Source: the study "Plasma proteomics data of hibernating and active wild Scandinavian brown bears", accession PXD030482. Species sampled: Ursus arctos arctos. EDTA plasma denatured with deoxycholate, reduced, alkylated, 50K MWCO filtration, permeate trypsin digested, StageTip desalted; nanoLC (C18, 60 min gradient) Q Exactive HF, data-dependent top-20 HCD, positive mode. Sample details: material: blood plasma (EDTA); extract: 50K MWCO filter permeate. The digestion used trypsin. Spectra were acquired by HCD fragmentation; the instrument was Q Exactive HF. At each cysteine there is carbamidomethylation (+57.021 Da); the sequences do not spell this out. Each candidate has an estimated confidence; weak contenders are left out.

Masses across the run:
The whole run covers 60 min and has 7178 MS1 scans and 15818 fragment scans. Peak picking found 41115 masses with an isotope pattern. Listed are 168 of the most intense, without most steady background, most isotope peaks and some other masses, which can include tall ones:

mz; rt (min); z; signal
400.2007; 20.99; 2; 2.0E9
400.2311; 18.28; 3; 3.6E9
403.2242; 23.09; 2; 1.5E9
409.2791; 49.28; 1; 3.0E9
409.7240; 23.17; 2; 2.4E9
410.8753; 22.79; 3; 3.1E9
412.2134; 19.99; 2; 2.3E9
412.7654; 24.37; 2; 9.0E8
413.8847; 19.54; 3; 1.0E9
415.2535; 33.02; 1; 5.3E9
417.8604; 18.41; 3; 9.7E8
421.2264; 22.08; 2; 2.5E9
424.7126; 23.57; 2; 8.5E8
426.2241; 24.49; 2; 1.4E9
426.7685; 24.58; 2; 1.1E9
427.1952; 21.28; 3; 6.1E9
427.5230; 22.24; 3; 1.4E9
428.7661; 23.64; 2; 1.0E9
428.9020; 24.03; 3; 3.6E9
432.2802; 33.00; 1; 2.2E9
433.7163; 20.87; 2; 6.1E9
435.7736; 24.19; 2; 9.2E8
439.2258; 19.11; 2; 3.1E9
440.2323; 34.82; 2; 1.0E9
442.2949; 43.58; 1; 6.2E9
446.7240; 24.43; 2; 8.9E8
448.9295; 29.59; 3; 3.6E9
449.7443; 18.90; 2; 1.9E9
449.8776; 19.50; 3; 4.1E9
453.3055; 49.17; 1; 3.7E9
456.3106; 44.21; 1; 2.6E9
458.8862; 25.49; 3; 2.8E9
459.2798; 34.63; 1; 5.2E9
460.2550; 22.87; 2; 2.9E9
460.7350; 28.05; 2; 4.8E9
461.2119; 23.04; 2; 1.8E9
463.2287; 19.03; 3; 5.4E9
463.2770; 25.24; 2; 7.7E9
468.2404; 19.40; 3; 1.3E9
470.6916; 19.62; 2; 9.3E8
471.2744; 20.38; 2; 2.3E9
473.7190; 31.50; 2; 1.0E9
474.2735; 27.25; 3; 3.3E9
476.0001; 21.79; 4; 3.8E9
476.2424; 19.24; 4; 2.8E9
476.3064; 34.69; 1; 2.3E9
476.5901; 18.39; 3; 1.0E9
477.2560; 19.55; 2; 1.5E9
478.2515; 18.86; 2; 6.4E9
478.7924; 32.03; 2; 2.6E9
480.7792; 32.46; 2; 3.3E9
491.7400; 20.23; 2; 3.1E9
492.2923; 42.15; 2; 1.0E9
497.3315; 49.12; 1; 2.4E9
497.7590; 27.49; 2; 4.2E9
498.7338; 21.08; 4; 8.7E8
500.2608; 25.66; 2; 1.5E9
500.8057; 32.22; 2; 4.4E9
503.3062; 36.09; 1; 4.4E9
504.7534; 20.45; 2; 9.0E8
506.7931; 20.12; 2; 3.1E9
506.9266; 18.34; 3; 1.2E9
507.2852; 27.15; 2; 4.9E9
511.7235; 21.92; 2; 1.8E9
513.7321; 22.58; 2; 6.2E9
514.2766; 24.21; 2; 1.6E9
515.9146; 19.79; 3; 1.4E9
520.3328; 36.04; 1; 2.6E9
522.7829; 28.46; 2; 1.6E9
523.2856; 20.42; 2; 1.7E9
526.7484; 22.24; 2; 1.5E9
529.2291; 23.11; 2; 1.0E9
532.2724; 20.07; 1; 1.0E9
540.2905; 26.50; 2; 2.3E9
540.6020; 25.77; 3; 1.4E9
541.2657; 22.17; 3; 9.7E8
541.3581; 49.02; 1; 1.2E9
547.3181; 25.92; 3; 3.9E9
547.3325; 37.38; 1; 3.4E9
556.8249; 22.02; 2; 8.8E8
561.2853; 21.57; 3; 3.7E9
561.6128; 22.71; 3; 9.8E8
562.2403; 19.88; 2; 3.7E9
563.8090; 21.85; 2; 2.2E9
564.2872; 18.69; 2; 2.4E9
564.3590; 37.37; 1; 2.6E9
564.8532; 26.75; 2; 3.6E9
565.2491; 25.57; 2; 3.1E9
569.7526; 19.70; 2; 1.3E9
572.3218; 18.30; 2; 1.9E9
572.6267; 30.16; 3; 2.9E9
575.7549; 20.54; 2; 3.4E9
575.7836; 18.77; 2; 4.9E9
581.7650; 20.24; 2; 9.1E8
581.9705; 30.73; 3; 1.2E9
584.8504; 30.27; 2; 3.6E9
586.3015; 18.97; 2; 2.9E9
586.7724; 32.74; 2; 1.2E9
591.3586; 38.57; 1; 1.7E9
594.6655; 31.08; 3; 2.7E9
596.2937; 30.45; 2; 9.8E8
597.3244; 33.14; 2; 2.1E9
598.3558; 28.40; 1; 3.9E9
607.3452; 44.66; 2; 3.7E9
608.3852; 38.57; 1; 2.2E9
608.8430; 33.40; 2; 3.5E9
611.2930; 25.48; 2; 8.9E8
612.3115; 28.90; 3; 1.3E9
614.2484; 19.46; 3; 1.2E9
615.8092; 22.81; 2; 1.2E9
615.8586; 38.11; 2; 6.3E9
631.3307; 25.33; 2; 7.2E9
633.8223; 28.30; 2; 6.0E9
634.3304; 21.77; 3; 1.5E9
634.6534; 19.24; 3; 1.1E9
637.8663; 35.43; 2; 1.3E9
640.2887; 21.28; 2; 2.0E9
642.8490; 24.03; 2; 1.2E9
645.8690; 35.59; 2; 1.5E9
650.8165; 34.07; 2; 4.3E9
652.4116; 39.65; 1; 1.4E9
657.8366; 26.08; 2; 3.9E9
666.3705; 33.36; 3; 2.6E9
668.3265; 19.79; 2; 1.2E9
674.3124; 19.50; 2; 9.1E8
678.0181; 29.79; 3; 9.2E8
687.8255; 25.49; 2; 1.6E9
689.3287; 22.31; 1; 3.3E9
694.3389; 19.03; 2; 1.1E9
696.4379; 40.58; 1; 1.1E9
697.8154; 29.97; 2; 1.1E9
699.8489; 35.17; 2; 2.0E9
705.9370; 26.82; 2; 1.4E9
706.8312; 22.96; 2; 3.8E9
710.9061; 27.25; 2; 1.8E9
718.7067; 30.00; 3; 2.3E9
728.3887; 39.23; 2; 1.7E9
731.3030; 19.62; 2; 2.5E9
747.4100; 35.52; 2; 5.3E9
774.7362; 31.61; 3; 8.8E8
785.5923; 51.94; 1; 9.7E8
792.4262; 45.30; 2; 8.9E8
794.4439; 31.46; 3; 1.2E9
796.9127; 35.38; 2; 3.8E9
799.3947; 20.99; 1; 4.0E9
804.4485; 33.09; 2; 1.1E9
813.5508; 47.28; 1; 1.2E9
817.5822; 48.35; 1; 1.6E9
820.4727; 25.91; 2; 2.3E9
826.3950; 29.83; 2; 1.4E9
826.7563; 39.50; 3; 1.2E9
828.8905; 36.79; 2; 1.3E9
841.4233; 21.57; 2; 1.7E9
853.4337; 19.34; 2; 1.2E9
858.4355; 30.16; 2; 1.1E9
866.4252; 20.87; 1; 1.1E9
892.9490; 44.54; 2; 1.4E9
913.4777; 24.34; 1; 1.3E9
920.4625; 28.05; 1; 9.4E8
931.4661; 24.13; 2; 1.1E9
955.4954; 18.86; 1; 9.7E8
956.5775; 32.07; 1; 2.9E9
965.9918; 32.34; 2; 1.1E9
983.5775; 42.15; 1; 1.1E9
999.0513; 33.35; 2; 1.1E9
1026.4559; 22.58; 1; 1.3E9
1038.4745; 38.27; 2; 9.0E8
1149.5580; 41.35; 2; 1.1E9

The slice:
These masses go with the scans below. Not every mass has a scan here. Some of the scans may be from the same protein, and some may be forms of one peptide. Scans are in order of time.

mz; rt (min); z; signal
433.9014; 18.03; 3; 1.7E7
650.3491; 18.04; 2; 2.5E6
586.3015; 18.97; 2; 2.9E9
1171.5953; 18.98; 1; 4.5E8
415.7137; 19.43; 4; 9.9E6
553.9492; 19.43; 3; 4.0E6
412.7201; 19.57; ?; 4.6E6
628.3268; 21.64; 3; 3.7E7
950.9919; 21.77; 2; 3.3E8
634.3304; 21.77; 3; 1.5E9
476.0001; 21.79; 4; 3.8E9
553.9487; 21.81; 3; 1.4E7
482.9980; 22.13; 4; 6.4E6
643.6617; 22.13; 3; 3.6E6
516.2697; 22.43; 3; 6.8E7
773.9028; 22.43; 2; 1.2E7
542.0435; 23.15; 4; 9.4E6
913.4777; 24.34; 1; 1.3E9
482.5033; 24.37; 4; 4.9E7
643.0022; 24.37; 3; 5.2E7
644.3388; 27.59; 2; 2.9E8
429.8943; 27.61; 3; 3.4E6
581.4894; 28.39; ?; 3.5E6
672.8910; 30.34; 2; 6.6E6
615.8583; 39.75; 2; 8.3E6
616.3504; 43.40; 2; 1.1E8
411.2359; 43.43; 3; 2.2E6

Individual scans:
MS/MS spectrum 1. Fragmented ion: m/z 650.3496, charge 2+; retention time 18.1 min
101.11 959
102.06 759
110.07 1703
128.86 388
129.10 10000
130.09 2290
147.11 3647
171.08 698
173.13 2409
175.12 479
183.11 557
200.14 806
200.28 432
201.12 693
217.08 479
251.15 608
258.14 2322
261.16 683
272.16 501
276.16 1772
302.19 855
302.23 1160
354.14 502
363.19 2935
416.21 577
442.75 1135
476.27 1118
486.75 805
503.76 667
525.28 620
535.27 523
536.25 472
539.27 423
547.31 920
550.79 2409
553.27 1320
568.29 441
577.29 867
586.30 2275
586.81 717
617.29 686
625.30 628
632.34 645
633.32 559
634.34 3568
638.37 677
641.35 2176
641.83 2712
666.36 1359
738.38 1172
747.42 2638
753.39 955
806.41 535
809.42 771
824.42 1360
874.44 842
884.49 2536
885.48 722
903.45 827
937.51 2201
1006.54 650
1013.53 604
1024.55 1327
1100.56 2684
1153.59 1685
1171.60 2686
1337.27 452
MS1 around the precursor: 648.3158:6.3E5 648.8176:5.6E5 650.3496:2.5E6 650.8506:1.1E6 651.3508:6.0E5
Ion assignments: 147.11 is y1 +K | 276.16 is y2 +E | 363.19 is y3 +S | 476.27 is y4 +L | 547.31 is y5 +A | 634.34 is y6 +S | 747.42 is y7 +L | 884.49 is y8 +H | 442.75 is y8^2 | 1013.53 is y9 +E | 1100.56 is y10 +S | 550.79 is y10^2 | 1171.60 is y11 +A | 586.30 is y11^2 | 200.14 is b2 +KA | 416.21 is b4 +SE | 553.27 is b5 +H | 666.36 is b6 +L | 753.39 is b7 +S | 824.42 is b8 +A | 937.51 is b9 +L | 1024.55 is b10 +S | 1153.59 is b11 +E | 577.29 is b11^2 | 129.10 is y1-H2O | 130.09 is y1-NH3 | 258.14 is y2-H2O | 183.11 is b2-NH3 | 536.25 is b5-NH3 | 806.41 is b8-H2O | 1006.54 is b10-H2O | 503.76 is b10-H2O^2 | 568.29 is b11-H2O^2 | 101.11 is a1 | 525.28 is a5 | 638.37 is a6 | 641.35 is prec-H2O^2 | 641.83 is prec-NH3^2 | 173.13 is internal LS-CO | 201.12 is internal LS | 217.08 is internal SE | 251.15 is internal HL | 272.16 is internal LSA | 354.14 is internal SEH | 102.06 is imm(E) | 110.07 is imm(H)
First choice: KASEHLSALSEK
Estimated probability: 99%

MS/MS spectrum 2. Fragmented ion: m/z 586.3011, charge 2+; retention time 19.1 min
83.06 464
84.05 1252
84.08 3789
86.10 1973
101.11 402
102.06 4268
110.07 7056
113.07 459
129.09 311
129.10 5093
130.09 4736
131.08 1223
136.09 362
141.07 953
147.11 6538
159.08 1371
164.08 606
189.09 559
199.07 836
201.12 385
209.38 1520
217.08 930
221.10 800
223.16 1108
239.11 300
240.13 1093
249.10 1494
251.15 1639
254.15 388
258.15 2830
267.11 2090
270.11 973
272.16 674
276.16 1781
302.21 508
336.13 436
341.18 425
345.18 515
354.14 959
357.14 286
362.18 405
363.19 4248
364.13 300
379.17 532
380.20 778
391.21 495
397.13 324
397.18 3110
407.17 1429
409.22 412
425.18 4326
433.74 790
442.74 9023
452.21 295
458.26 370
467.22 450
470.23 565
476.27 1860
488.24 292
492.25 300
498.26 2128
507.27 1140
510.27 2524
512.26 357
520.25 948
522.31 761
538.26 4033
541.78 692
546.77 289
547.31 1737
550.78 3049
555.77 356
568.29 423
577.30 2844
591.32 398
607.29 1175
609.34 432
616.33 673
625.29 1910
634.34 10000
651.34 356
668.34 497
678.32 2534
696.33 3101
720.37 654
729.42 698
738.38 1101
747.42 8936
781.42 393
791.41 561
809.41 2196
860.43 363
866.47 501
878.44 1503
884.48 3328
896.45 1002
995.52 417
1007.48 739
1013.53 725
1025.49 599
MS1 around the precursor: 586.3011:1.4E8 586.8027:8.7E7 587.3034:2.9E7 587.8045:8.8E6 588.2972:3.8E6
Relative to scan 1, this peptide measures about 128.10 Da lighter. The peaks in common include that scan's y4, y5, y6, y7, y8, y8^2, y9 and y10^2. Moved by the same mass: that scan's b5 to 425.18 (b4 here), b6 to 538.26 (b5 here), b7 to 625.29 (b6 here), b8 to 696.33 (b7 here), b9 to 809.41 (b8 here).
Ion assignments: 147.11 is y1 +K | 276.16 is y2 +E | 363.19 is y3 +S | 476.27 is y4 +L | 547.31 is y5 +A | 634.34 is y6 +S | 747.42 is y7 +L | 884.48 is y8 +H | 442.74 is y8^2 | 1013.53 is y9 +E | 507.27 is y9^2 | 550.78 is y10^2 +S | 159.08 is b2 +AS | 425.18 is b4 +EH | 538.26 is b5 +L | 625.29 is b6 +S | 696.33 is b7 +A | 809.41 is b8 +L | 896.45 is b9 +S | 1025.49 is b10 +E | 129.10 is y1-H2O | 130.09 is y1-NH3 | 258.15 is y2-H2O | 345.18 is y3-H2O | 458.26 is y4-H2O | 616.33 is y6-H2O | 729.42 is y7-H2O | 866.47 is y8-H2O | 433.74 is y8-H2O^2 | 995.52 is y9-H2O | 498.26 is y9-H2O^2 | 541.78 is y10-H2O^2 | 141.07 is b2-H2O | 270.11 is b3-H2O | 407.17 is b4-H2O | 520.25 is b5-H2O | 607.29 is b6-H2O | 678.32 is b7-H2O | 791.41 is b8-H2O | 878.44 is b9-H2O | 1007.48 is b10-H2O | 131.08 is a2 | 397.18 is a4 | 510.27 is a5 | 668.34 is a7 | 781.42 is a8 | 577.30 is prec-H2O^2 | 189.09 is internal SE-CO | 199.07 is internal SE-H2O | 201.12 is internal LS | 217.08 is internal SE | 223.16 is internal HL-CO | 239.11 is internal EH-CO | 249.10 is internal EH-H2O | 251.15 is internal HL | 254.15 is internal LSA-H2O | 267.11 is internal EH | 272.16 is internal LSA | 336.13 is internal SEH-H2O | 354.14 is internal SEH | 409.22 is internal HLSA | 467.22 is internal SEHL | 84.05 is imm(E-H2O) | 84.08 is imm(K-NH3) | 86.10 is imm(L/I) | 101.11 is imm(K) | 102.06 is imm(E) | 110.07 is imm(H)
First choice: ASEHLSALSEK
Estimated probability: 99%

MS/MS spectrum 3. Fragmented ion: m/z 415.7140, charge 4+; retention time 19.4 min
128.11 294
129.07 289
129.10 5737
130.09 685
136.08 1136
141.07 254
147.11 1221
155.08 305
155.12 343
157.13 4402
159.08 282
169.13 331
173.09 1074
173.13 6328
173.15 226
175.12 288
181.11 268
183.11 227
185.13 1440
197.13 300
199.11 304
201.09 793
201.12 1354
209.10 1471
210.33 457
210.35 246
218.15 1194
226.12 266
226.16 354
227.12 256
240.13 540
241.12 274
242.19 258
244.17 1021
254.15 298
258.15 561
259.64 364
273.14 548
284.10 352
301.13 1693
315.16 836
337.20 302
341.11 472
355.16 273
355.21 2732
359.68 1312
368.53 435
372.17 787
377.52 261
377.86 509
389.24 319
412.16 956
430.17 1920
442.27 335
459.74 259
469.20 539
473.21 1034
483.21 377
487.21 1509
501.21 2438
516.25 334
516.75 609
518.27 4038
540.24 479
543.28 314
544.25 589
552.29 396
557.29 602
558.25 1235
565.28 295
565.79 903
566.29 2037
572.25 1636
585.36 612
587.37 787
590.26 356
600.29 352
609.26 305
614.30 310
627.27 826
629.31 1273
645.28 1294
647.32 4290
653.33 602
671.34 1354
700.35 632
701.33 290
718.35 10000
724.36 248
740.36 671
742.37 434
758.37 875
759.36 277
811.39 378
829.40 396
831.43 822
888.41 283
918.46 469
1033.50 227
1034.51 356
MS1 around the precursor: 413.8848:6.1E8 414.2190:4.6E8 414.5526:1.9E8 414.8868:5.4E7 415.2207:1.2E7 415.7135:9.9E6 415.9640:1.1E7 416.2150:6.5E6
Ion assignments: 147.11 is y1 +K | 218.15 is y2 +A | 355.21 is y3 +H | 518.27 is y4 +Y | 259.64 is y4^2 | 647.32 is y5 +E | 718.35 is y6 +A | 359.68 is y6^2 | 831.43 is y7 +L | 918.46 is y8 +S | 459.74 is y8^2 | 552.29 is y11^2 +GGA | 368.53 is y11^3 | 185.13 is b2 +AL | 442.27 is b4 +KE | 557.29 is b5 +D | 671.34 is b7 +GG | 742.37 is b8 +A | 829.40 is b9 +S | 653.33 is b13^2 | 129.10 is y1-H2O | 130.09 is y1-NH3 | 201.12 is y2-NH3 | 337.20 is y3-H2O | 629.31 is y5-H2O | 315.16 is y5-H2O^2 | 700.35 is y6-H2O | 701.33 is y6-NH3 | 543.28 is y11-H2O^2 | 724.36 is b8-H2O | 811.39 is b9-H2O | 157.13 is a2 | 129.07 is internal GA | 141.07 is internal AS-H2O | 159.08 is internal AS | 173.09 is internal AE-CO | 181.11 is internal HA-CO | 201.09 is internal AE | 209.10 is internal HA | 240.13 is internal KE-H2O | 242.19 is internal LK | 258.15 is internal KE | 273.14 is internal YH-CO | 301.13 is internal YH | 372.17 is internal YHA | 412.16 is internal EYH-H2O | 430.17 is internal EYH | 501.21 is internal AEYH | 136.08 is imm(Y)
First choice: ALKEDGGASLAEYHAK
Estimated probability: 99%

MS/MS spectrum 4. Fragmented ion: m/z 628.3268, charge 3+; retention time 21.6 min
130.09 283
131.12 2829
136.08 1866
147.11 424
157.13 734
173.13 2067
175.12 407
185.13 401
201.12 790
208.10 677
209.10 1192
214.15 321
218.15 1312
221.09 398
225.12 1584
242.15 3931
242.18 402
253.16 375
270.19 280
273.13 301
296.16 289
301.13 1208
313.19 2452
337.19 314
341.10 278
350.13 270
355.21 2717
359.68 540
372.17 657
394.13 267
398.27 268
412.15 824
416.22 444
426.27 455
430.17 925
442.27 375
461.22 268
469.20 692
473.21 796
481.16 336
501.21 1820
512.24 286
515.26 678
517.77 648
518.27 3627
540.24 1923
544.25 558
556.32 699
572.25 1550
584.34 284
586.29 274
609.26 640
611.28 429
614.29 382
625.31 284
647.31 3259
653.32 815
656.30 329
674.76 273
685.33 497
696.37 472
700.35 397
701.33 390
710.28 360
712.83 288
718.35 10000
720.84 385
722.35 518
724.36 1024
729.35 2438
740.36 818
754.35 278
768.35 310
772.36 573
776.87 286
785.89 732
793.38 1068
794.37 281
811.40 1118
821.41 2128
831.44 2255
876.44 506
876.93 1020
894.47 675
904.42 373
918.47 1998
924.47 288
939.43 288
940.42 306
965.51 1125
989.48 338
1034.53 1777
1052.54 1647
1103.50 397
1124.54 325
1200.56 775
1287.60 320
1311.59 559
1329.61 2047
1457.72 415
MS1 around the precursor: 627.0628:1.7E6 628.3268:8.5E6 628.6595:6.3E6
Compared with scan 3, the neutral mass is about 223.13 Da heavier. The peaks in common include scan 3's y2, y3, y4, y5, y6, y6^2, y7 and y8. Moved by the same mass: scan 3's b7 to 894.47 (b9 here), b8 to 965.51 (b10 here), b9 to 1052.54 (b11 here).
Ion assignments: 147.11 is y1 +K | 218.15 is y2 +A | 355.21 is y3 +H | 518.27 is y4 +Y | 647.31 is y5 +E | 718.35 is y6 +A | 359.68 is y6^2 | 831.44 is y7 +L | 416.22 is y7^2 | 918.47 is y8 +S | 1200.56 is y12 | 1329.61 is y13 +E | 729.35 is y14^2 +K | 785.89 is y15^2 +L | 821.41 is y16^2 +A | 242.15 is b2 +LQ | 313.19 is b3 +A | 426.27 is b4 +L | 894.47 is b9 | 965.51 is b10 +A | 1052.54 is b11 +S | 130.09 is y1-NH3 | 201.12 is y2-NH3 | 700.35 is y6-H2O | 515.26 is y10-NH3^2 | 1311.59 is y13-H2O | 656.30 is y13-H2O^2 | 720.84 is y14-NH3^2 | 876.93 is y17-NH3^2 | 225.12 is b2-NH3 | 296.16 is b3-NH3 | 1034.53 is b11-H2O | 517.77 is b11-H2O^2 | 214.15 is a2 | 157.13 is internal AL-CO | 185.13 is internal AL | 209.10 is internal HA | 273.13 is internal YH-CO | 301.13 is internal YH | 372.17 is internal YHA | 430.17 is internal EYH | 442.27 is internal ALKE | 501.21 is internal AEYH | 136.08 is imm(Y)
First choice: LQALKED[Dehydrated]GGASLAEYHAK
Estimated probability: 80%

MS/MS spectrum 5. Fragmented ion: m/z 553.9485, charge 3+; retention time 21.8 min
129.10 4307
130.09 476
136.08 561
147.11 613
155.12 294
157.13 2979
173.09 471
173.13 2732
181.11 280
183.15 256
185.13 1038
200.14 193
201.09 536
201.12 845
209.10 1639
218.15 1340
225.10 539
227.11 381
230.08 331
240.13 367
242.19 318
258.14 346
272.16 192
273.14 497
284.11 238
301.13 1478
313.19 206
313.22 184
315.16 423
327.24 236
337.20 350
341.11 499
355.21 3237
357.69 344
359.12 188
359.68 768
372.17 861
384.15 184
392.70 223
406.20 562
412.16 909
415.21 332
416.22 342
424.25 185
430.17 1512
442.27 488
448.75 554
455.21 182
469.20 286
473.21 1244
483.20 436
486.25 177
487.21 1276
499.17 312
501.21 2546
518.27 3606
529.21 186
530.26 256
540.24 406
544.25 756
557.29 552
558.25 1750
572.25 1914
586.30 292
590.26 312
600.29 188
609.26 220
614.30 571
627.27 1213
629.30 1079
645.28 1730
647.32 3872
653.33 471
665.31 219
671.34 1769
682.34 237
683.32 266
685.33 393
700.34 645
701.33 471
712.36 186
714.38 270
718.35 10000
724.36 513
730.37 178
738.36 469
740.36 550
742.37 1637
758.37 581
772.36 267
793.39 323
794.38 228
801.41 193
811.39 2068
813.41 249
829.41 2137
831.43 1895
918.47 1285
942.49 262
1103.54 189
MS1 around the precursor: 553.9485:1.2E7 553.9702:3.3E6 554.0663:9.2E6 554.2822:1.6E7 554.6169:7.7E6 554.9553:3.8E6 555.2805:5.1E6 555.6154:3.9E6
Same neutral mass as scan 3, in a different charge state, but 2 min later. The peaks in common include scan 3's y2, y3, y4, y5, y6, y6^2, y7 and y8.
Ion assignments: 147.11 is y1 +K | 218.15 is y2 +A | 355.21 is y3 +H | 518.27 is y4 +Y | 647.32 is y5 +E | 718.35 is y6 +A | 359.68 is y6^2 | 831.43 is y7 +L | 416.22 is y7^2 | 918.47 is y8 +S | 1103.54 is y11 +GGA | 738.36 is y14^2 +KED | 185.13 is b2 +AL | 313.22 is b3 +K | 442.27 is b4 +E | 557.29 is b5 +D | 671.34 is b7 +GG | 742.37 is b8 +A | 829.41 is b9 +S | 415.21 is b9^2 | 942.49 is b10 +L | 653.33 is b13^2 +AEY | 129.10 is y1-H2O | 130.09 is y1-NH3 | 200.14 is y2-H2O | 201.12 is y2-NH3 | 337.20 is y3-H2O | 629.30 is y5-H2O | 315.16 is y5-H2O^2 | 700.34 is y6-H2O | 486.25 is y9-H2O^2 | 665.31 is y13-H2O^2 | 724.36 is b8-H2O | 811.39 is b9-H2O | 406.20 is b9-H2O^2 | 157.13 is a2 | 714.38 is a8 | 801.41 is a9 | 173.09 is internal AE-CO | 181.11 is internal HA-CO | 201.09 is internal AE | 209.10 is internal HA | 230.08 is internal DGG | 240.13 is internal KE-H2O | 242.19 is internal LK | 258.14 is internal KE | 272.16 is internal ASL | 273.14 is internal YH-CO | 301.13 is internal YH | 359.12 is internal EDGG | 372.17 is internal YHA | 430.17 is internal EYH | 501.21 is internal AEYH | 136.08 is imm(Y)
First choice: ALKEDGGASLAEYHAK
Estimated probability: 99%

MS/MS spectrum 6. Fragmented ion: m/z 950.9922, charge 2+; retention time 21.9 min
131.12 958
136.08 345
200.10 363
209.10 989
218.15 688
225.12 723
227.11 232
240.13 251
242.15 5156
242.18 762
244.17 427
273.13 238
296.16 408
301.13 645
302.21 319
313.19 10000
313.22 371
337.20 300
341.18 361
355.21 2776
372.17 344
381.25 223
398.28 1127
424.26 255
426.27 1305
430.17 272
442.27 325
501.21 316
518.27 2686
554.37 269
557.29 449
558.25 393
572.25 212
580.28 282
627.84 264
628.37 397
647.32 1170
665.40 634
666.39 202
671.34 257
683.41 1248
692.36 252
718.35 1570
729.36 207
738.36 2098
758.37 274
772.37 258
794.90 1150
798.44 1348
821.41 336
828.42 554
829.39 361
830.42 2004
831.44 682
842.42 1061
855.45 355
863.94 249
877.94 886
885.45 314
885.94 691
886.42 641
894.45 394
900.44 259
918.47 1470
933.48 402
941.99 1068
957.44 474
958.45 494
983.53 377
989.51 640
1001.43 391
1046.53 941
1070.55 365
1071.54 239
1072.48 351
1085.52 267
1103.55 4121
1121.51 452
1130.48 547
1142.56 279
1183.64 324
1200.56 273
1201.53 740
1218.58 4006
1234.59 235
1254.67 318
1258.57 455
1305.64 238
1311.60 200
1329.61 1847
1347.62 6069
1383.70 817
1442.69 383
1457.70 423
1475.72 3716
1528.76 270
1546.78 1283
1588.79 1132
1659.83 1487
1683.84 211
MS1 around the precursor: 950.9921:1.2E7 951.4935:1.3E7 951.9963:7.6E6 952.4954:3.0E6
Relative to scan 3, the neutral mass is about 241.14 Da heavier. Shared peaks include that scan's y2, y3, y4, y5, y6, y7 and y8. Moved by the same mass: that scan's b2 to 426.27 (b4 here), b4 to 683.41 (b6 here), b5 to 798.44 (b7 here), b9 to 1070.55 (b11 here).
Ion assignments: 218.15 is y2 +AK | 355.21 is y3 +H | 518.27 is y4 +Y | 647.32 is y5 +E | 718.35 is y6 +A | 831.44 is y7 +L | 918.47 is y8 +S | 989.51 is y9 +A | 1046.53 is y10 +G | 1103.55 is y11 +G | 1218.58 is y12 +D | 1347.62 is y13 +E | 1475.72 is y14 +K | 738.36 is y14^2 | 1588.79 is y15 +L | 794.90 is y15^2 | 1659.83 is y16 +A | 830.42 is y16^2 | 894.45 is y17^2 +Q | 242.15 is b2 +LQ | 313.19 is b3 +A | 426.27 is b4 +L | 554.37 is b5 +K | 683.41 is b6 +E | 798.44 is b7 +D | 855.45 is b8 +G | 1070.55 is b11 +GAS | 1183.64 is b12 +L | 1254.67 is b13 +A | 627.84 is b13^2 | 1383.70 is b14 +E | 692.36 is b14^2 | 1546.78 is b15 +Y | 1683.84 is b16 +H | 842.42 is b16^2 | 877.94 is b17^2 +A | 337.20 is y3-H2O | 1200.56 is y12-H2O | 1329.61 is y13-H2O | 1457.70 is y14-H2O | 729.36 is y14-H2O^2 | 821.41 is y16-H2O^2 | 885.45 is y17-H2O^2 | 885.94 is y17-NH3^2 | 225.12 is b2-NH3 | 296.16 is b3-NH3 | 665.40 is b6-H2O | 1528.76 is b15-H2O | 398.28 is a4 | 941.99 is prec-H2O^2 | 200.10 is internal QA | 209.10 is internal HA | 242.18 is internal LK | 273.13 is internal YH-CO | 301.13 is internal YH | 372.17 is internal YHA | 430.17 is internal EYH | 501.21 is internal AEYH | 136.08 is imm(Y)
First choice: LQALKEDGGASLAEYHAK
Estimated probability: 99%

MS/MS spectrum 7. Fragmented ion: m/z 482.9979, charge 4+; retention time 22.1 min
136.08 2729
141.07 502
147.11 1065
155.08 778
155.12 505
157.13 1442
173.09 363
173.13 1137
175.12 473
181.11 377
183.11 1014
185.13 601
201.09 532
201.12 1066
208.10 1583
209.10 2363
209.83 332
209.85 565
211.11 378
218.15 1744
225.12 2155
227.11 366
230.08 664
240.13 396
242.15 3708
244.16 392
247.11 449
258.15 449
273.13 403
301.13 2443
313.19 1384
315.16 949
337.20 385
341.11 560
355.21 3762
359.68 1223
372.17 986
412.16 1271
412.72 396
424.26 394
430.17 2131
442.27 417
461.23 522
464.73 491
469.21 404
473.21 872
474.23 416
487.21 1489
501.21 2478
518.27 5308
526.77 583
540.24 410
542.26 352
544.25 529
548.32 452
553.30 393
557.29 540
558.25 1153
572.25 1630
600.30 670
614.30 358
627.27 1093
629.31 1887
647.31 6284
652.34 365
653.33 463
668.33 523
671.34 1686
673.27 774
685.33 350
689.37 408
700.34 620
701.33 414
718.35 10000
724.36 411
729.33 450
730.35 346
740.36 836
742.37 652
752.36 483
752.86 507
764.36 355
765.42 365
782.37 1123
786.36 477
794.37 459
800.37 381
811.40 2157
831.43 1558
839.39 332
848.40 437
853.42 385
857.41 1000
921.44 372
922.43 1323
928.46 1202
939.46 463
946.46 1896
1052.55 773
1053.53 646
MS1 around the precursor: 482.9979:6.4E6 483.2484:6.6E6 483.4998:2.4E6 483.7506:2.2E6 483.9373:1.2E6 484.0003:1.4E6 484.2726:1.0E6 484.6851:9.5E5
Against scan 6, this peptide measures about 27.99 Da heavier. Recurring here: that scan's b2, b3, y2, y3, y4, y5, y6 and y7. Moved by the same mass, divided by the ion's charge: that scan's y8 to 946.46, y14^2 to 752.36.
Ion assignments: 147.11 is y1 +K | 218.15 is y2 +A | 355.21 is y3 +H | 518.27 is y4 +Y | 647.31 is y5 +E | 718.35 is y6 +A | 359.68 is y6^2 | 831.43 is y7 +L | 946.46 is y8 +S[Formyl] | 752.36 is y14^2 | 242.15 is b2 +LQ | 313.19 is b3 +A | 201.12 is y2-NH3 | 337.20 is y3-H2O | 629.31 is y5-H2O | 315.16 is y5-H2O^2 | 700.34 is y6-H2O | 928.46 is y8-H2O | 464.73 is y8-H2O^2 | 225.12 is b2-NH3 | 157.13 is internal AL-CO | 173.09 is internal AE-CO | 181.11 is internal HA-CO | 185.13 is internal AL | 201.09 is internal AE | 209.10 is internal HA | 230.08 is internal DGG | 240.13 is internal KE-H2O | 258.15 is internal KE | 273.13 is internal YH-CO | 301.13 is internal YH | 372.17 is internal YHA | 430.17 is internal EYH | 442.27 is internal ALKE | 501.21 is internal AEYH | 136.08 is imm(Y) | 752.86 is y14^2+i
First choice: LQALKEDGGAS[Formyl]LAEYHAK
Estimated probability: 90%

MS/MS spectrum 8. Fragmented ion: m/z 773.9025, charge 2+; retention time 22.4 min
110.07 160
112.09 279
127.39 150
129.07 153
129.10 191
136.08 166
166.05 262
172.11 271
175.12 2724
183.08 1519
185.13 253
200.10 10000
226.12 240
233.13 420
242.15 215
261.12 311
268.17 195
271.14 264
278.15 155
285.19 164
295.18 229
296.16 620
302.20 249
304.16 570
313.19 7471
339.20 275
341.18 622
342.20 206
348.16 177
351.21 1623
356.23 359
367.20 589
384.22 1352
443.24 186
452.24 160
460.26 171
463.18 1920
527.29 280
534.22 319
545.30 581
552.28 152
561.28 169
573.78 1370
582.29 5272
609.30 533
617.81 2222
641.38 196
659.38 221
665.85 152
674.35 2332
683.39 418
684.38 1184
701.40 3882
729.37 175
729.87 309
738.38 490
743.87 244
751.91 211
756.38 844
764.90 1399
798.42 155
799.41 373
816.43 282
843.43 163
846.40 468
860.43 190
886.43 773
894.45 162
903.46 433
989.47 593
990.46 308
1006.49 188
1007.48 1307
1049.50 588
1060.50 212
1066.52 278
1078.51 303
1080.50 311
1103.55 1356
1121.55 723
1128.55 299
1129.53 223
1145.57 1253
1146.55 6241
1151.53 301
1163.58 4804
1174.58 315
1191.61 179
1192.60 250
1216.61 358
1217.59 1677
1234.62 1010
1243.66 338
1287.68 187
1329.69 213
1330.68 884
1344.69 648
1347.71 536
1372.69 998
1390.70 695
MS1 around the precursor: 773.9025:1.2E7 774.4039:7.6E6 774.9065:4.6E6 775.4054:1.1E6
Ion assignments: 175.12 is y1 +R | 304.16 is y2 +E | 460.26 is y3 +R | 701.40 is y5 +QL | 816.43 is y6 +D | 903.46 is y7 +S | 452.24 is y7^2 | 1066.52 is y8 +Y | 1163.58 is y9 +P | 582.29 is y9^2 | 1234.62 is y10 +A | 617.81 is y10^2 | 1347.71 is y11 +L | 674.35 is y11^2 | 738.38 is y12^2 +Q | 200.10 is b2 +AQ | 313.19 is b3 +L | 384.22 is b4 +A | 846.40 is b8 | 1372.69 is b12 | 443.24 is y3-NH3 | 683.39 is y5-H2O | 684.38 is y5-NH3 | 798.42 is y6-H2O | 799.41 is y6-NH3 | 886.43 is y7-NH3 | 1049.50 is y8-NH3 | 1145.57 is y9-H2O | 1146.55 is y9-NH3 | 573.78 is y9-NH3^2 | 1216.61 is y10-H2O | 1217.59 is y10-NH3 | 609.30 is y10-NH3^2 | 1329.69 is y11-H2O | 1330.68 is y11-NH3 | 729.37 is y12-H2O^2 | 729.87 is y12-NH3^2 | 183.08 is b2-NH3 | 295.18 is b3-H2O | 296.16 is b3-NH3 | 367.20 is b4-NH3 | 172.11 is a2 | 285.19 is a3 | 356.23 is a4 | 1344.69 is a12 | 764.90 is prec-H2O^2 | 185.13 is internal LA | 233.13 is internal PY-CO | 242.15 is internal QL | 261.12 is internal PY | 348.16 is internal PYS | 463.18 is internal PYSD | 527.29 is internal QLRE | 112.09 is imm(R-NH3) | 136.08 is imm(Y)
First choice: AQLAPYSDQLRER
Estimated probability: 99%

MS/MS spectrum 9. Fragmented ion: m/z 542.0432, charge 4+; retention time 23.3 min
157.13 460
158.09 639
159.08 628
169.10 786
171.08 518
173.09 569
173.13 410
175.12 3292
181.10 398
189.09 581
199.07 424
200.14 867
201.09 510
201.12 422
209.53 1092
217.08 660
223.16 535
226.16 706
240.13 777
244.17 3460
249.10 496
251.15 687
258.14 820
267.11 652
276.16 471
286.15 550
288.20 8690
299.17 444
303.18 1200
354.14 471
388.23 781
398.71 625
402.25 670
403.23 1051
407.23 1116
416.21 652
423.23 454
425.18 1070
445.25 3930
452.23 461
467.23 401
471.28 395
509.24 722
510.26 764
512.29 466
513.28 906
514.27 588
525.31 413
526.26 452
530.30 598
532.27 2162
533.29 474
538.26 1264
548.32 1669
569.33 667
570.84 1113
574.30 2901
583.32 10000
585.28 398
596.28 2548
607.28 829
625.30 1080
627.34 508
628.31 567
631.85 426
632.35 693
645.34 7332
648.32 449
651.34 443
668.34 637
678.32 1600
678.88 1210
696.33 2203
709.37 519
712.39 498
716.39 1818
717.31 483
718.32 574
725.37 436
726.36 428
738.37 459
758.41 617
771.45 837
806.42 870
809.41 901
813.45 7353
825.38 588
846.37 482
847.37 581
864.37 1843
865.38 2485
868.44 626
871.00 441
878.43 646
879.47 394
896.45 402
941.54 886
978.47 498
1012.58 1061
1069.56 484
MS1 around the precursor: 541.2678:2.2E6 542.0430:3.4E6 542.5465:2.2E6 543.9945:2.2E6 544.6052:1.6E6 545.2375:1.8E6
Relative to scan 2, this peptide measures about 993.56 Da heavier. Shared peaks include that scan's b2, b4, b5, b6, b7, b8 and b9.
Ion assignments: 175.12 is y1 +R | 288.20 is y2 +L | 403.23 is y3 +D | 532.27 is y4 +E | 716.39 is y6 +AL | 813.45 is y7 +P | 407.23 is y7^2 | 941.54 is y8 +K | 471.28 is y8^2 | 1012.58 is y9 +A | 570.84 is y10^2 +K | 678.88 is y12^2 +SE | 871.00 is y16^2 | 159.08 is b2 +AS | 425.18 is b4 +EH | 538.26 is b5 +L | 625.30 is b6 +S | 696.33 is b7 +A | 809.41 is b8 +L | 896.45 is b9 +S | 158.09 is y1-NH3 | 514.27 is y4-H2O | 627.34 is y5-H2O | 607.28 is b6-H2O | 678.32 is b7-H2O | 878.43 is b9-H2O | 668.34 is b13-NH3^2 | 510.26 is a5 | 354.14 is internal SEH | 416.21 is internal SEKA | 467.23 is internal SEHL
First choice: ASEHLSALSEKAKPALEDLR
Estimated probability: 99%
Probably mixed in: TDGKEGEFIAEGGGVR (3+), giving 217.08 is b2 | 388.23 is y4 | 445.25 is y5 | 574.30 is y6 | 717.31 is b7 | 864.37 is b8

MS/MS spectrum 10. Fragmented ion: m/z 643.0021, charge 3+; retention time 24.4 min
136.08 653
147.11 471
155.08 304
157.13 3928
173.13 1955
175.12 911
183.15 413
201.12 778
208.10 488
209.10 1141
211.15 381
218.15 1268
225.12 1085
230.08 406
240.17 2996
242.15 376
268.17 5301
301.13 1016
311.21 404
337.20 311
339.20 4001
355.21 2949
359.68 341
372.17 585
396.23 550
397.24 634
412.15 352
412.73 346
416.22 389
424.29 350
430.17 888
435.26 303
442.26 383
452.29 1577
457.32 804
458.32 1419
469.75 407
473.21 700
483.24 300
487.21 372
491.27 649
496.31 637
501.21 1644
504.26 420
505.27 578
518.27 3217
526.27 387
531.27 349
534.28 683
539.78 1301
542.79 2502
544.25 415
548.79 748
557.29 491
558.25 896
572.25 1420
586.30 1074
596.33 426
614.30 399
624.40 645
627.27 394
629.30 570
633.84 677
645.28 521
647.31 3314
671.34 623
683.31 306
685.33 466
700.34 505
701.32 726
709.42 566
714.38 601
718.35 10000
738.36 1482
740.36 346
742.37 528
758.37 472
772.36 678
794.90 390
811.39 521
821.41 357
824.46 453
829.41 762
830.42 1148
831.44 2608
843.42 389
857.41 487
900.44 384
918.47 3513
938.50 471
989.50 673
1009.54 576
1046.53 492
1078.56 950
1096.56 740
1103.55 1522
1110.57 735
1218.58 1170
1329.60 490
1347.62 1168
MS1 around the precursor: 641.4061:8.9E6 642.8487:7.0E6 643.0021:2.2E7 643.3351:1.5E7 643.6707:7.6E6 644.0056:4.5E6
Against scan 6, this peptide measures about 26.01 Da heavier. The peaks in common include scan 6's y9, y10, y11, y12, y13, y14^2, y15^2 and y16^2. Moved by the same mass: that scan's b2 to 268.17, b3 to 339.20, b4 to 452.29, b6 to 709.42, b7 to 824.46.
Ion assignments: 147.11 is y1 +K | 218.15 is y2 +A | 355.21 is y3 +H | 518.27 is y4 +Y | 647.31 is y5 +E | 718.35 is y6 +A | 359.68 is y6^2 | 831.44 is y7 +L | 416.22 is y7^2 | 918.47 is y8 +S | 989.50 is y9 +A | 1046.53 is y10 +G | 1103.55 is y11 +G | 1218.58 is y12 +D | 1347.62 is y13 +E | 738.36 is y14^2 +K | 794.90 is y15^2 +L | 830.42 is y16^2 +A | 268.17 is b2 +[Delta:H(2)C(2)]-LQ | 339.20 is b3 +A | 452.29 is b4 +L | 709.42 is b6 +KE | 824.46 is b7 +D | 412.73 is b7^2 | 938.50 is b9 +GG | 469.75 is b9^2 | 1009.54 is b10 +A | 505.27 is b10^2 | 1096.56 is b11 +S | 548.79 is b11^2 | 201.12 is y2-NH3 | 337.20 is y3-H2O | 629.30 is y5-H2O | 700.34 is y6-H2O | 701.32 is y6-NH3 | 1329.60 is y13-H2O | 821.41 is y16-H2O^2 | 435.26 is b4-NH3 | 1078.56 is b11-H2O | 539.78 is b11-H2O^2 | 596.33 is b12-H2O^2 | 240.17 is a2 | 311.21 is a3 | 424.29 is a4 | 209.10 is internal HA | 230.08 is internal DGG | 301.13 is internal YH | 372.17 is internal YHA | 430.17 is internal EYH | 442.26 is internal ALKE | 501.21 is internal AEYH | 136.08 is imm(Y)
First choice: [Delta:H(2)C(2)]-LQALKEDGGASLAEYHAK
Estimated probability: 90%

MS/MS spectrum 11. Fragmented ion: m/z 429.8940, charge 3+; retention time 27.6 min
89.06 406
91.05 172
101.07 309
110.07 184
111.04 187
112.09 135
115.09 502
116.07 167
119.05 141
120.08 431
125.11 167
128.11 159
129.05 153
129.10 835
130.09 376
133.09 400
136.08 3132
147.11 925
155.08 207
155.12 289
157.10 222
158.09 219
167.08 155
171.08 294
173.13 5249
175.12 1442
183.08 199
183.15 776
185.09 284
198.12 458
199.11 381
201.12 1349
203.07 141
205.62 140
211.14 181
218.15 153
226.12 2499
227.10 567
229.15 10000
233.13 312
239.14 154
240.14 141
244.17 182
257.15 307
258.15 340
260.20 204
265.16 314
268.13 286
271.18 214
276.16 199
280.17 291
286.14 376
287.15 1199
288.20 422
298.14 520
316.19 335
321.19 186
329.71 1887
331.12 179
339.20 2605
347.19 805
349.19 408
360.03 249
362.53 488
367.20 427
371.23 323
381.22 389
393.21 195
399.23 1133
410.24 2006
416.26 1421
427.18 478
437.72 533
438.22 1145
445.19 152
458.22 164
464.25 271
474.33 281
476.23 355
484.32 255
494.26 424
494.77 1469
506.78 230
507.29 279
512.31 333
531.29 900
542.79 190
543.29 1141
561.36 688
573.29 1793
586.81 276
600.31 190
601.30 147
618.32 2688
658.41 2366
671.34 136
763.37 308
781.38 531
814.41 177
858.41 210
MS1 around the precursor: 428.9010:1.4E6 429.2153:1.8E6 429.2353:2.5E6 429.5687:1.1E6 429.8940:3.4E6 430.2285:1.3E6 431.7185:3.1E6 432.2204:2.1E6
Ion assignments: 175.12 is y1 +R | 288.20 is y2 +L | 416.26 is y3 +Q | 531.29 is y4 +D | 618.32 is y5 +S | 781.38 is y6 +Y | 226.12 is b2 +[Delta:H(2)C(2)]-AQ | 339.20 is b3 +L | 410.24 is b4 +A | 507.29 is b5 +P | 158.09 is y1-NH3 | 271.18 is y2-NH3 | 600.31 is y5-H2O | 763.37 is y6-H2O | 586.81 is y10-H2O^2 | 321.19 is b3-H2O | 393.21 is b4-NH3 | 198.12 is a2 | 331.12 is internal SDQ | 101.07 is imm(Q) | 112.09 is imm(R-NH3) | 136.08 is imm(Y)
First choice: [Delta:H(2)C(2)]-AQLAPYSDQLR
Estimated probability: 90%

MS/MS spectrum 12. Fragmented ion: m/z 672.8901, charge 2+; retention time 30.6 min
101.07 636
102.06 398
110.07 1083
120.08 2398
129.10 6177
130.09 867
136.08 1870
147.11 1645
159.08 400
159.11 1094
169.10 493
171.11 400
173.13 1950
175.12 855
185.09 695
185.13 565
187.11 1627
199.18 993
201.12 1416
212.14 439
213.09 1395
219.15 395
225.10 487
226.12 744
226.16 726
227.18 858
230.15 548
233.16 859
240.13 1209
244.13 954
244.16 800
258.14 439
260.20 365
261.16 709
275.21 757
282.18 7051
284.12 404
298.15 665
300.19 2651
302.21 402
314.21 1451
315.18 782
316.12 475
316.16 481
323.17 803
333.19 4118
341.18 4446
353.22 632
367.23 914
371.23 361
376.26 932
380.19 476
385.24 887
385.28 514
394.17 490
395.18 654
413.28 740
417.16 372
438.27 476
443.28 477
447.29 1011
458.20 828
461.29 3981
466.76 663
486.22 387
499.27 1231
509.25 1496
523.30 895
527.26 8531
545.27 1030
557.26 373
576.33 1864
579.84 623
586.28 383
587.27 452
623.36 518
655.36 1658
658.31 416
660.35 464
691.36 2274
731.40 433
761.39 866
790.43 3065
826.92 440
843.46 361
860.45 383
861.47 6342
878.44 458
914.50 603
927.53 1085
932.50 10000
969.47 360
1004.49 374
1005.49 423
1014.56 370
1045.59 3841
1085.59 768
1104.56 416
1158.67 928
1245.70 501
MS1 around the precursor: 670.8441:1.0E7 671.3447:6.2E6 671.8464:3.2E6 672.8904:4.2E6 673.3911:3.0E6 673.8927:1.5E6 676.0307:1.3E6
Ion assignments: 147.11 is y1 +K | 275.21 is y2 +K | 376.26 is y3 +T | 447.29 is y4 +A | 576.33 is y5 +E | 691.36 is y6 +D | 790.43 is y7 +V | 861.47 is y8 +A | 932.50 is y9 +A | 466.76 is y9^2 | 1045.59 is y10 +L | 523.30 is y10^2 | 1158.67 is y11 +L | 579.84 is y11^2 | 1245.70 is y12 +S | 623.36 is y12^2 | 187.11 is b2 +VS | 300.19 is b3 +L | 413.28 is b4 +L | 129.10 is y1-H2O | 130.09 is y1-NH3 | 843.46 is y8-H2O | 914.50 is y9-H2O | 169.10 is b2-H2O | 282.18 is b3-H2O | 159.11 is a2 | 385.28 is a4 | 314.21 is internal SLL | 385.24 is internal SLLA | 417.16 is internal DEAT | 102.06 is imm(E)
First choice: VSLLAAVDEATKK
Estimated probability: 99%

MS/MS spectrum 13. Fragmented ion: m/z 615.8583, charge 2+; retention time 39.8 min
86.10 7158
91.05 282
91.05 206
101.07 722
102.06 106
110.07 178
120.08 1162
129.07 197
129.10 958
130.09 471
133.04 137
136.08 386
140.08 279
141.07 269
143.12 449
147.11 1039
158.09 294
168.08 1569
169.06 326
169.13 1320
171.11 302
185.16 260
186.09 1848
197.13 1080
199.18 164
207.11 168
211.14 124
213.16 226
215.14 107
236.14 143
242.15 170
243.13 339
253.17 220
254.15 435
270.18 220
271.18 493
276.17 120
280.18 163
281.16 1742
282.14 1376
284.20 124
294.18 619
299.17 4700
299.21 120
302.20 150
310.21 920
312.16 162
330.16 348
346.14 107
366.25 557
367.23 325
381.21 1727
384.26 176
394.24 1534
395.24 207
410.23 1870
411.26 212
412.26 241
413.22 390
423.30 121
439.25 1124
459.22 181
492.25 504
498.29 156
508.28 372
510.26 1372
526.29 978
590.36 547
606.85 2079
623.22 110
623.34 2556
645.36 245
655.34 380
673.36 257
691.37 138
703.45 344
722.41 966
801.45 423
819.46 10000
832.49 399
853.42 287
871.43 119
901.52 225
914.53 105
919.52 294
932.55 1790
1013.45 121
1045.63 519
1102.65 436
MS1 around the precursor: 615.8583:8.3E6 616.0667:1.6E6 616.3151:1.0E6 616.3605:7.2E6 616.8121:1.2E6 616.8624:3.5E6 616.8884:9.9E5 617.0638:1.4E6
Ion assignments: 147.11 is y1 +K | 294.18 is y2 +F | 381.21 is y3 +S | 510.26 is y4 +E | 623.34 is y5 +L | 722.41 is y6 +V | 819.46 is y7 +P | 410.23 is y7^2 | 932.55 is y8 +L | 1045.63 is y9 +L | 1102.65 is y10 +G | 186.09 is b2 +QG | 299.17 is b3 +L | 412.26 is b4 +L | 129.10 is y1-H2O | 130.09 is y1-NH3 | 276.17 is y2-H2O | 492.25 is y4-H2O | 801.45 is y7-H2O | 914.53 is y8-H2O | 168.08 is b2-H2O | 169.06 is b2-NH3 | 281.16 is b3-H2O | 282.14 is b3-NH3 | 394.24 is b4-H2O | 590.36 is b6-H2O | 703.45 is b7-H2O | 832.49 is b8-H2O | 919.52 is b9-H2O | 101.07 is a1 | 158.09 is a2 | 271.18 is a3 | 384.26 is a4 | 606.85 is prec-H2O^2 | 143.12 is internal GL-CO | 169.13 is internal PV-CO | 171.11 is internal GL | 185.16 is internal VL-CO | 197.13 is internal PV | 211.14 is internal LP | 213.16 is internal VL | 215.14 is internal LE-CO | 243.13 is internal LE | 284.20 is internal GLL | 310.21 is internal LPV | 312.16 is internal LES-H2O | 330.16 is internal LES | 423.30 is internal LLPV | 439.25 is internal PVLE | 526.29 is internal PVLES | 673.36 is internal PVLESF | 86.10 is imm(L/I) | 102.06 is imm(E) | 120.08 is imm(F)
First choice: QGLLPVLESFK
Estimated probability: 99%

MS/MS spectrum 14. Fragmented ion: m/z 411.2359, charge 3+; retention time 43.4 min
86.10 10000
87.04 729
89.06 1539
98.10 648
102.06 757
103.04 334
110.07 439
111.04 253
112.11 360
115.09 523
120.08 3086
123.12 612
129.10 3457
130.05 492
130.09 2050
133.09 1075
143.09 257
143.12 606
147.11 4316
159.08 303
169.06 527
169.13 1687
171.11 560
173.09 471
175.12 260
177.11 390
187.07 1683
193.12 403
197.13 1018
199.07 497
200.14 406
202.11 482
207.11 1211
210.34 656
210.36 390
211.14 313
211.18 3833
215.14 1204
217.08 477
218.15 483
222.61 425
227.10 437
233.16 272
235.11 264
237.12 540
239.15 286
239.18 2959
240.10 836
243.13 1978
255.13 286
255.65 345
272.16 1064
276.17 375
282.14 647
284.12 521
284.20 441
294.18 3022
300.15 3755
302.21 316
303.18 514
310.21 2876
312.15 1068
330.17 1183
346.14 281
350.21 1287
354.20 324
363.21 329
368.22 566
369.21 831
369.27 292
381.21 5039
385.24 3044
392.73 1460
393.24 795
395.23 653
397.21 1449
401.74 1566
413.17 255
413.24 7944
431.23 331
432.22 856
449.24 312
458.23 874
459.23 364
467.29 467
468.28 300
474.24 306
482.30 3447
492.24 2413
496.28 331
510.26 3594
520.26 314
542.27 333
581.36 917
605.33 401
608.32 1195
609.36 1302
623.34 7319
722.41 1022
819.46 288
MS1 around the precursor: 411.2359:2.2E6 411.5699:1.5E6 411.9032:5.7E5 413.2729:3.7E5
Against scan 13, this peptide measures about 0.98 Da heavier. Shared peaks include scan 13's y1, y2, y3, y5, y6 and y7. Shifted by that mass: scan 13's b2 to 187.07, b3 to 300.15, b4 to 413.24.
Ion assignments: 147.11 is y1 +K | 294.18 is y2 +F | 381.21 is y3 +S | 623.34 is y5 +LE | 722.41 is y6 +V | 819.46 is y7 +P | 187.07 is b2 +Q[Deamidated]G | 300.15 is b3 +L | 413.24 is b4 +L | 609.36 is b6 +PV | 129.10 is y1-H2O | 130.09 is y1-NH3 | 276.17 is y2-H2O | 363.21 is y3-H2O | 492.24 is y4-H2O | 605.33 is y5-H2O | 169.06 is b2-H2O | 282.14 is b3-H2O | 395.23 is b4-H2O | 102.06 is a1 | 159.08 is a2 | 272.16 is a3 | 385.24 is a4 | 581.36 is a6 | 143.12 is internal GL-CO | 169.13 is internal PV-CO | 171.11 is internal GL | 197.13 is internal PV | 199.07 is internal ES-H2O | 207.11 is internal SF-CO | 211.14 is internal LP | 215.14 is internal LE-CO | 217.08 is internal ES | 235.11 is internal SF | 243.13 is internal LE | 284.20 is internal GLL | 310.21 is internal LPV | 312.15 is internal LES-H2O | 330.17 is internal LES | 86.10 is imm(L/I) | 120.08 is imm(F)
First choice: Q[Deamidated]GLLPVLESFK
Estimated probability: 99%

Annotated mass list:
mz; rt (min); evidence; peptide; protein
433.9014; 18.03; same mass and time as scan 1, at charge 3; KASEHLSALSEK; APOA1
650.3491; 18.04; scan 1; KASEHLSALSEK; APOA1
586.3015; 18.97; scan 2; ASEHLSALSEK; APOA1
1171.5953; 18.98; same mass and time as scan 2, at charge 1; ASEHLSALSEK; APOA1
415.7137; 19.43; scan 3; ALKEDGGASLAEYHAK; APOA1
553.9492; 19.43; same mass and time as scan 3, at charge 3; ALKEDGGASLAEYHAK; APOA1
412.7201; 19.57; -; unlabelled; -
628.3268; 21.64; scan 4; LQALKED[Dehydrated]GGASLAEYHAK (uncertain); APOA1, if the peptide is right
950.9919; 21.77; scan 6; LQALKEDGGASLAEYHAK; APOA1
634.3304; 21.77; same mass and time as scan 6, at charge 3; LQALKEDGGASLAEYHAK; APOA1
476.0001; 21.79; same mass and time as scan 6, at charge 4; LQALKEDGGASLAEYHAK; APOA1
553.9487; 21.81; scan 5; ALKEDGGASLAEYHAK; APOA1
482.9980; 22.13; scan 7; LQALKEDGGAS[Formyl]LAEYHAK; APOA1
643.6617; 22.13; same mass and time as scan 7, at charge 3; LQALKEDGGAS[Formyl]LAEYHAK; APOA1
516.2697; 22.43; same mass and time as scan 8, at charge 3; AQLAPYSDQLRER; APOA1
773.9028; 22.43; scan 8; AQLAPYSDQLRER; APOA1
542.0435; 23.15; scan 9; ASEHLSALSEKAKPALEDLR; APOA1
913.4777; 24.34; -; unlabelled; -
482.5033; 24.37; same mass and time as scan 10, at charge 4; [Delta:H(2)C(2)]-LQALKEDGGASLAEYHAK; APOA1
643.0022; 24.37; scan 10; [Delta:H(2)C(2)]-LQALKEDGGASLAEYHAK; APOA1
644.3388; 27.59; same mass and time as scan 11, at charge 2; [Delta:H(2)C(2)]-AQLAPYSDQLR; APOA1
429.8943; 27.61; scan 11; [Delta:H(2)C(2)]-AQLAPYSDQLR; APOA1
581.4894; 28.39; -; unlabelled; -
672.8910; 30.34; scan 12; VSLLAAVDEATKK; APOA1
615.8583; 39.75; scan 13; QGLLPVLESFK; APOA1
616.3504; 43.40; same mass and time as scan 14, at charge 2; Q[Deamidated]GLLPVLESFK; APOA1
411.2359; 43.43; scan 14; Q[Deamidated]GLLPVLESFK; APOA1

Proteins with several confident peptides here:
- Scans 1, 2, 3, 5, 6, 7, 8, 9, 10, 11, 12, 13 and 14: 9 peptides of Apolipoprotein A-I (APOA1, A0A452S0P0, Ursus americanus). These scans cover residues 184-196 and 201-262 of its 266 residues. Scan 4 may belong here too.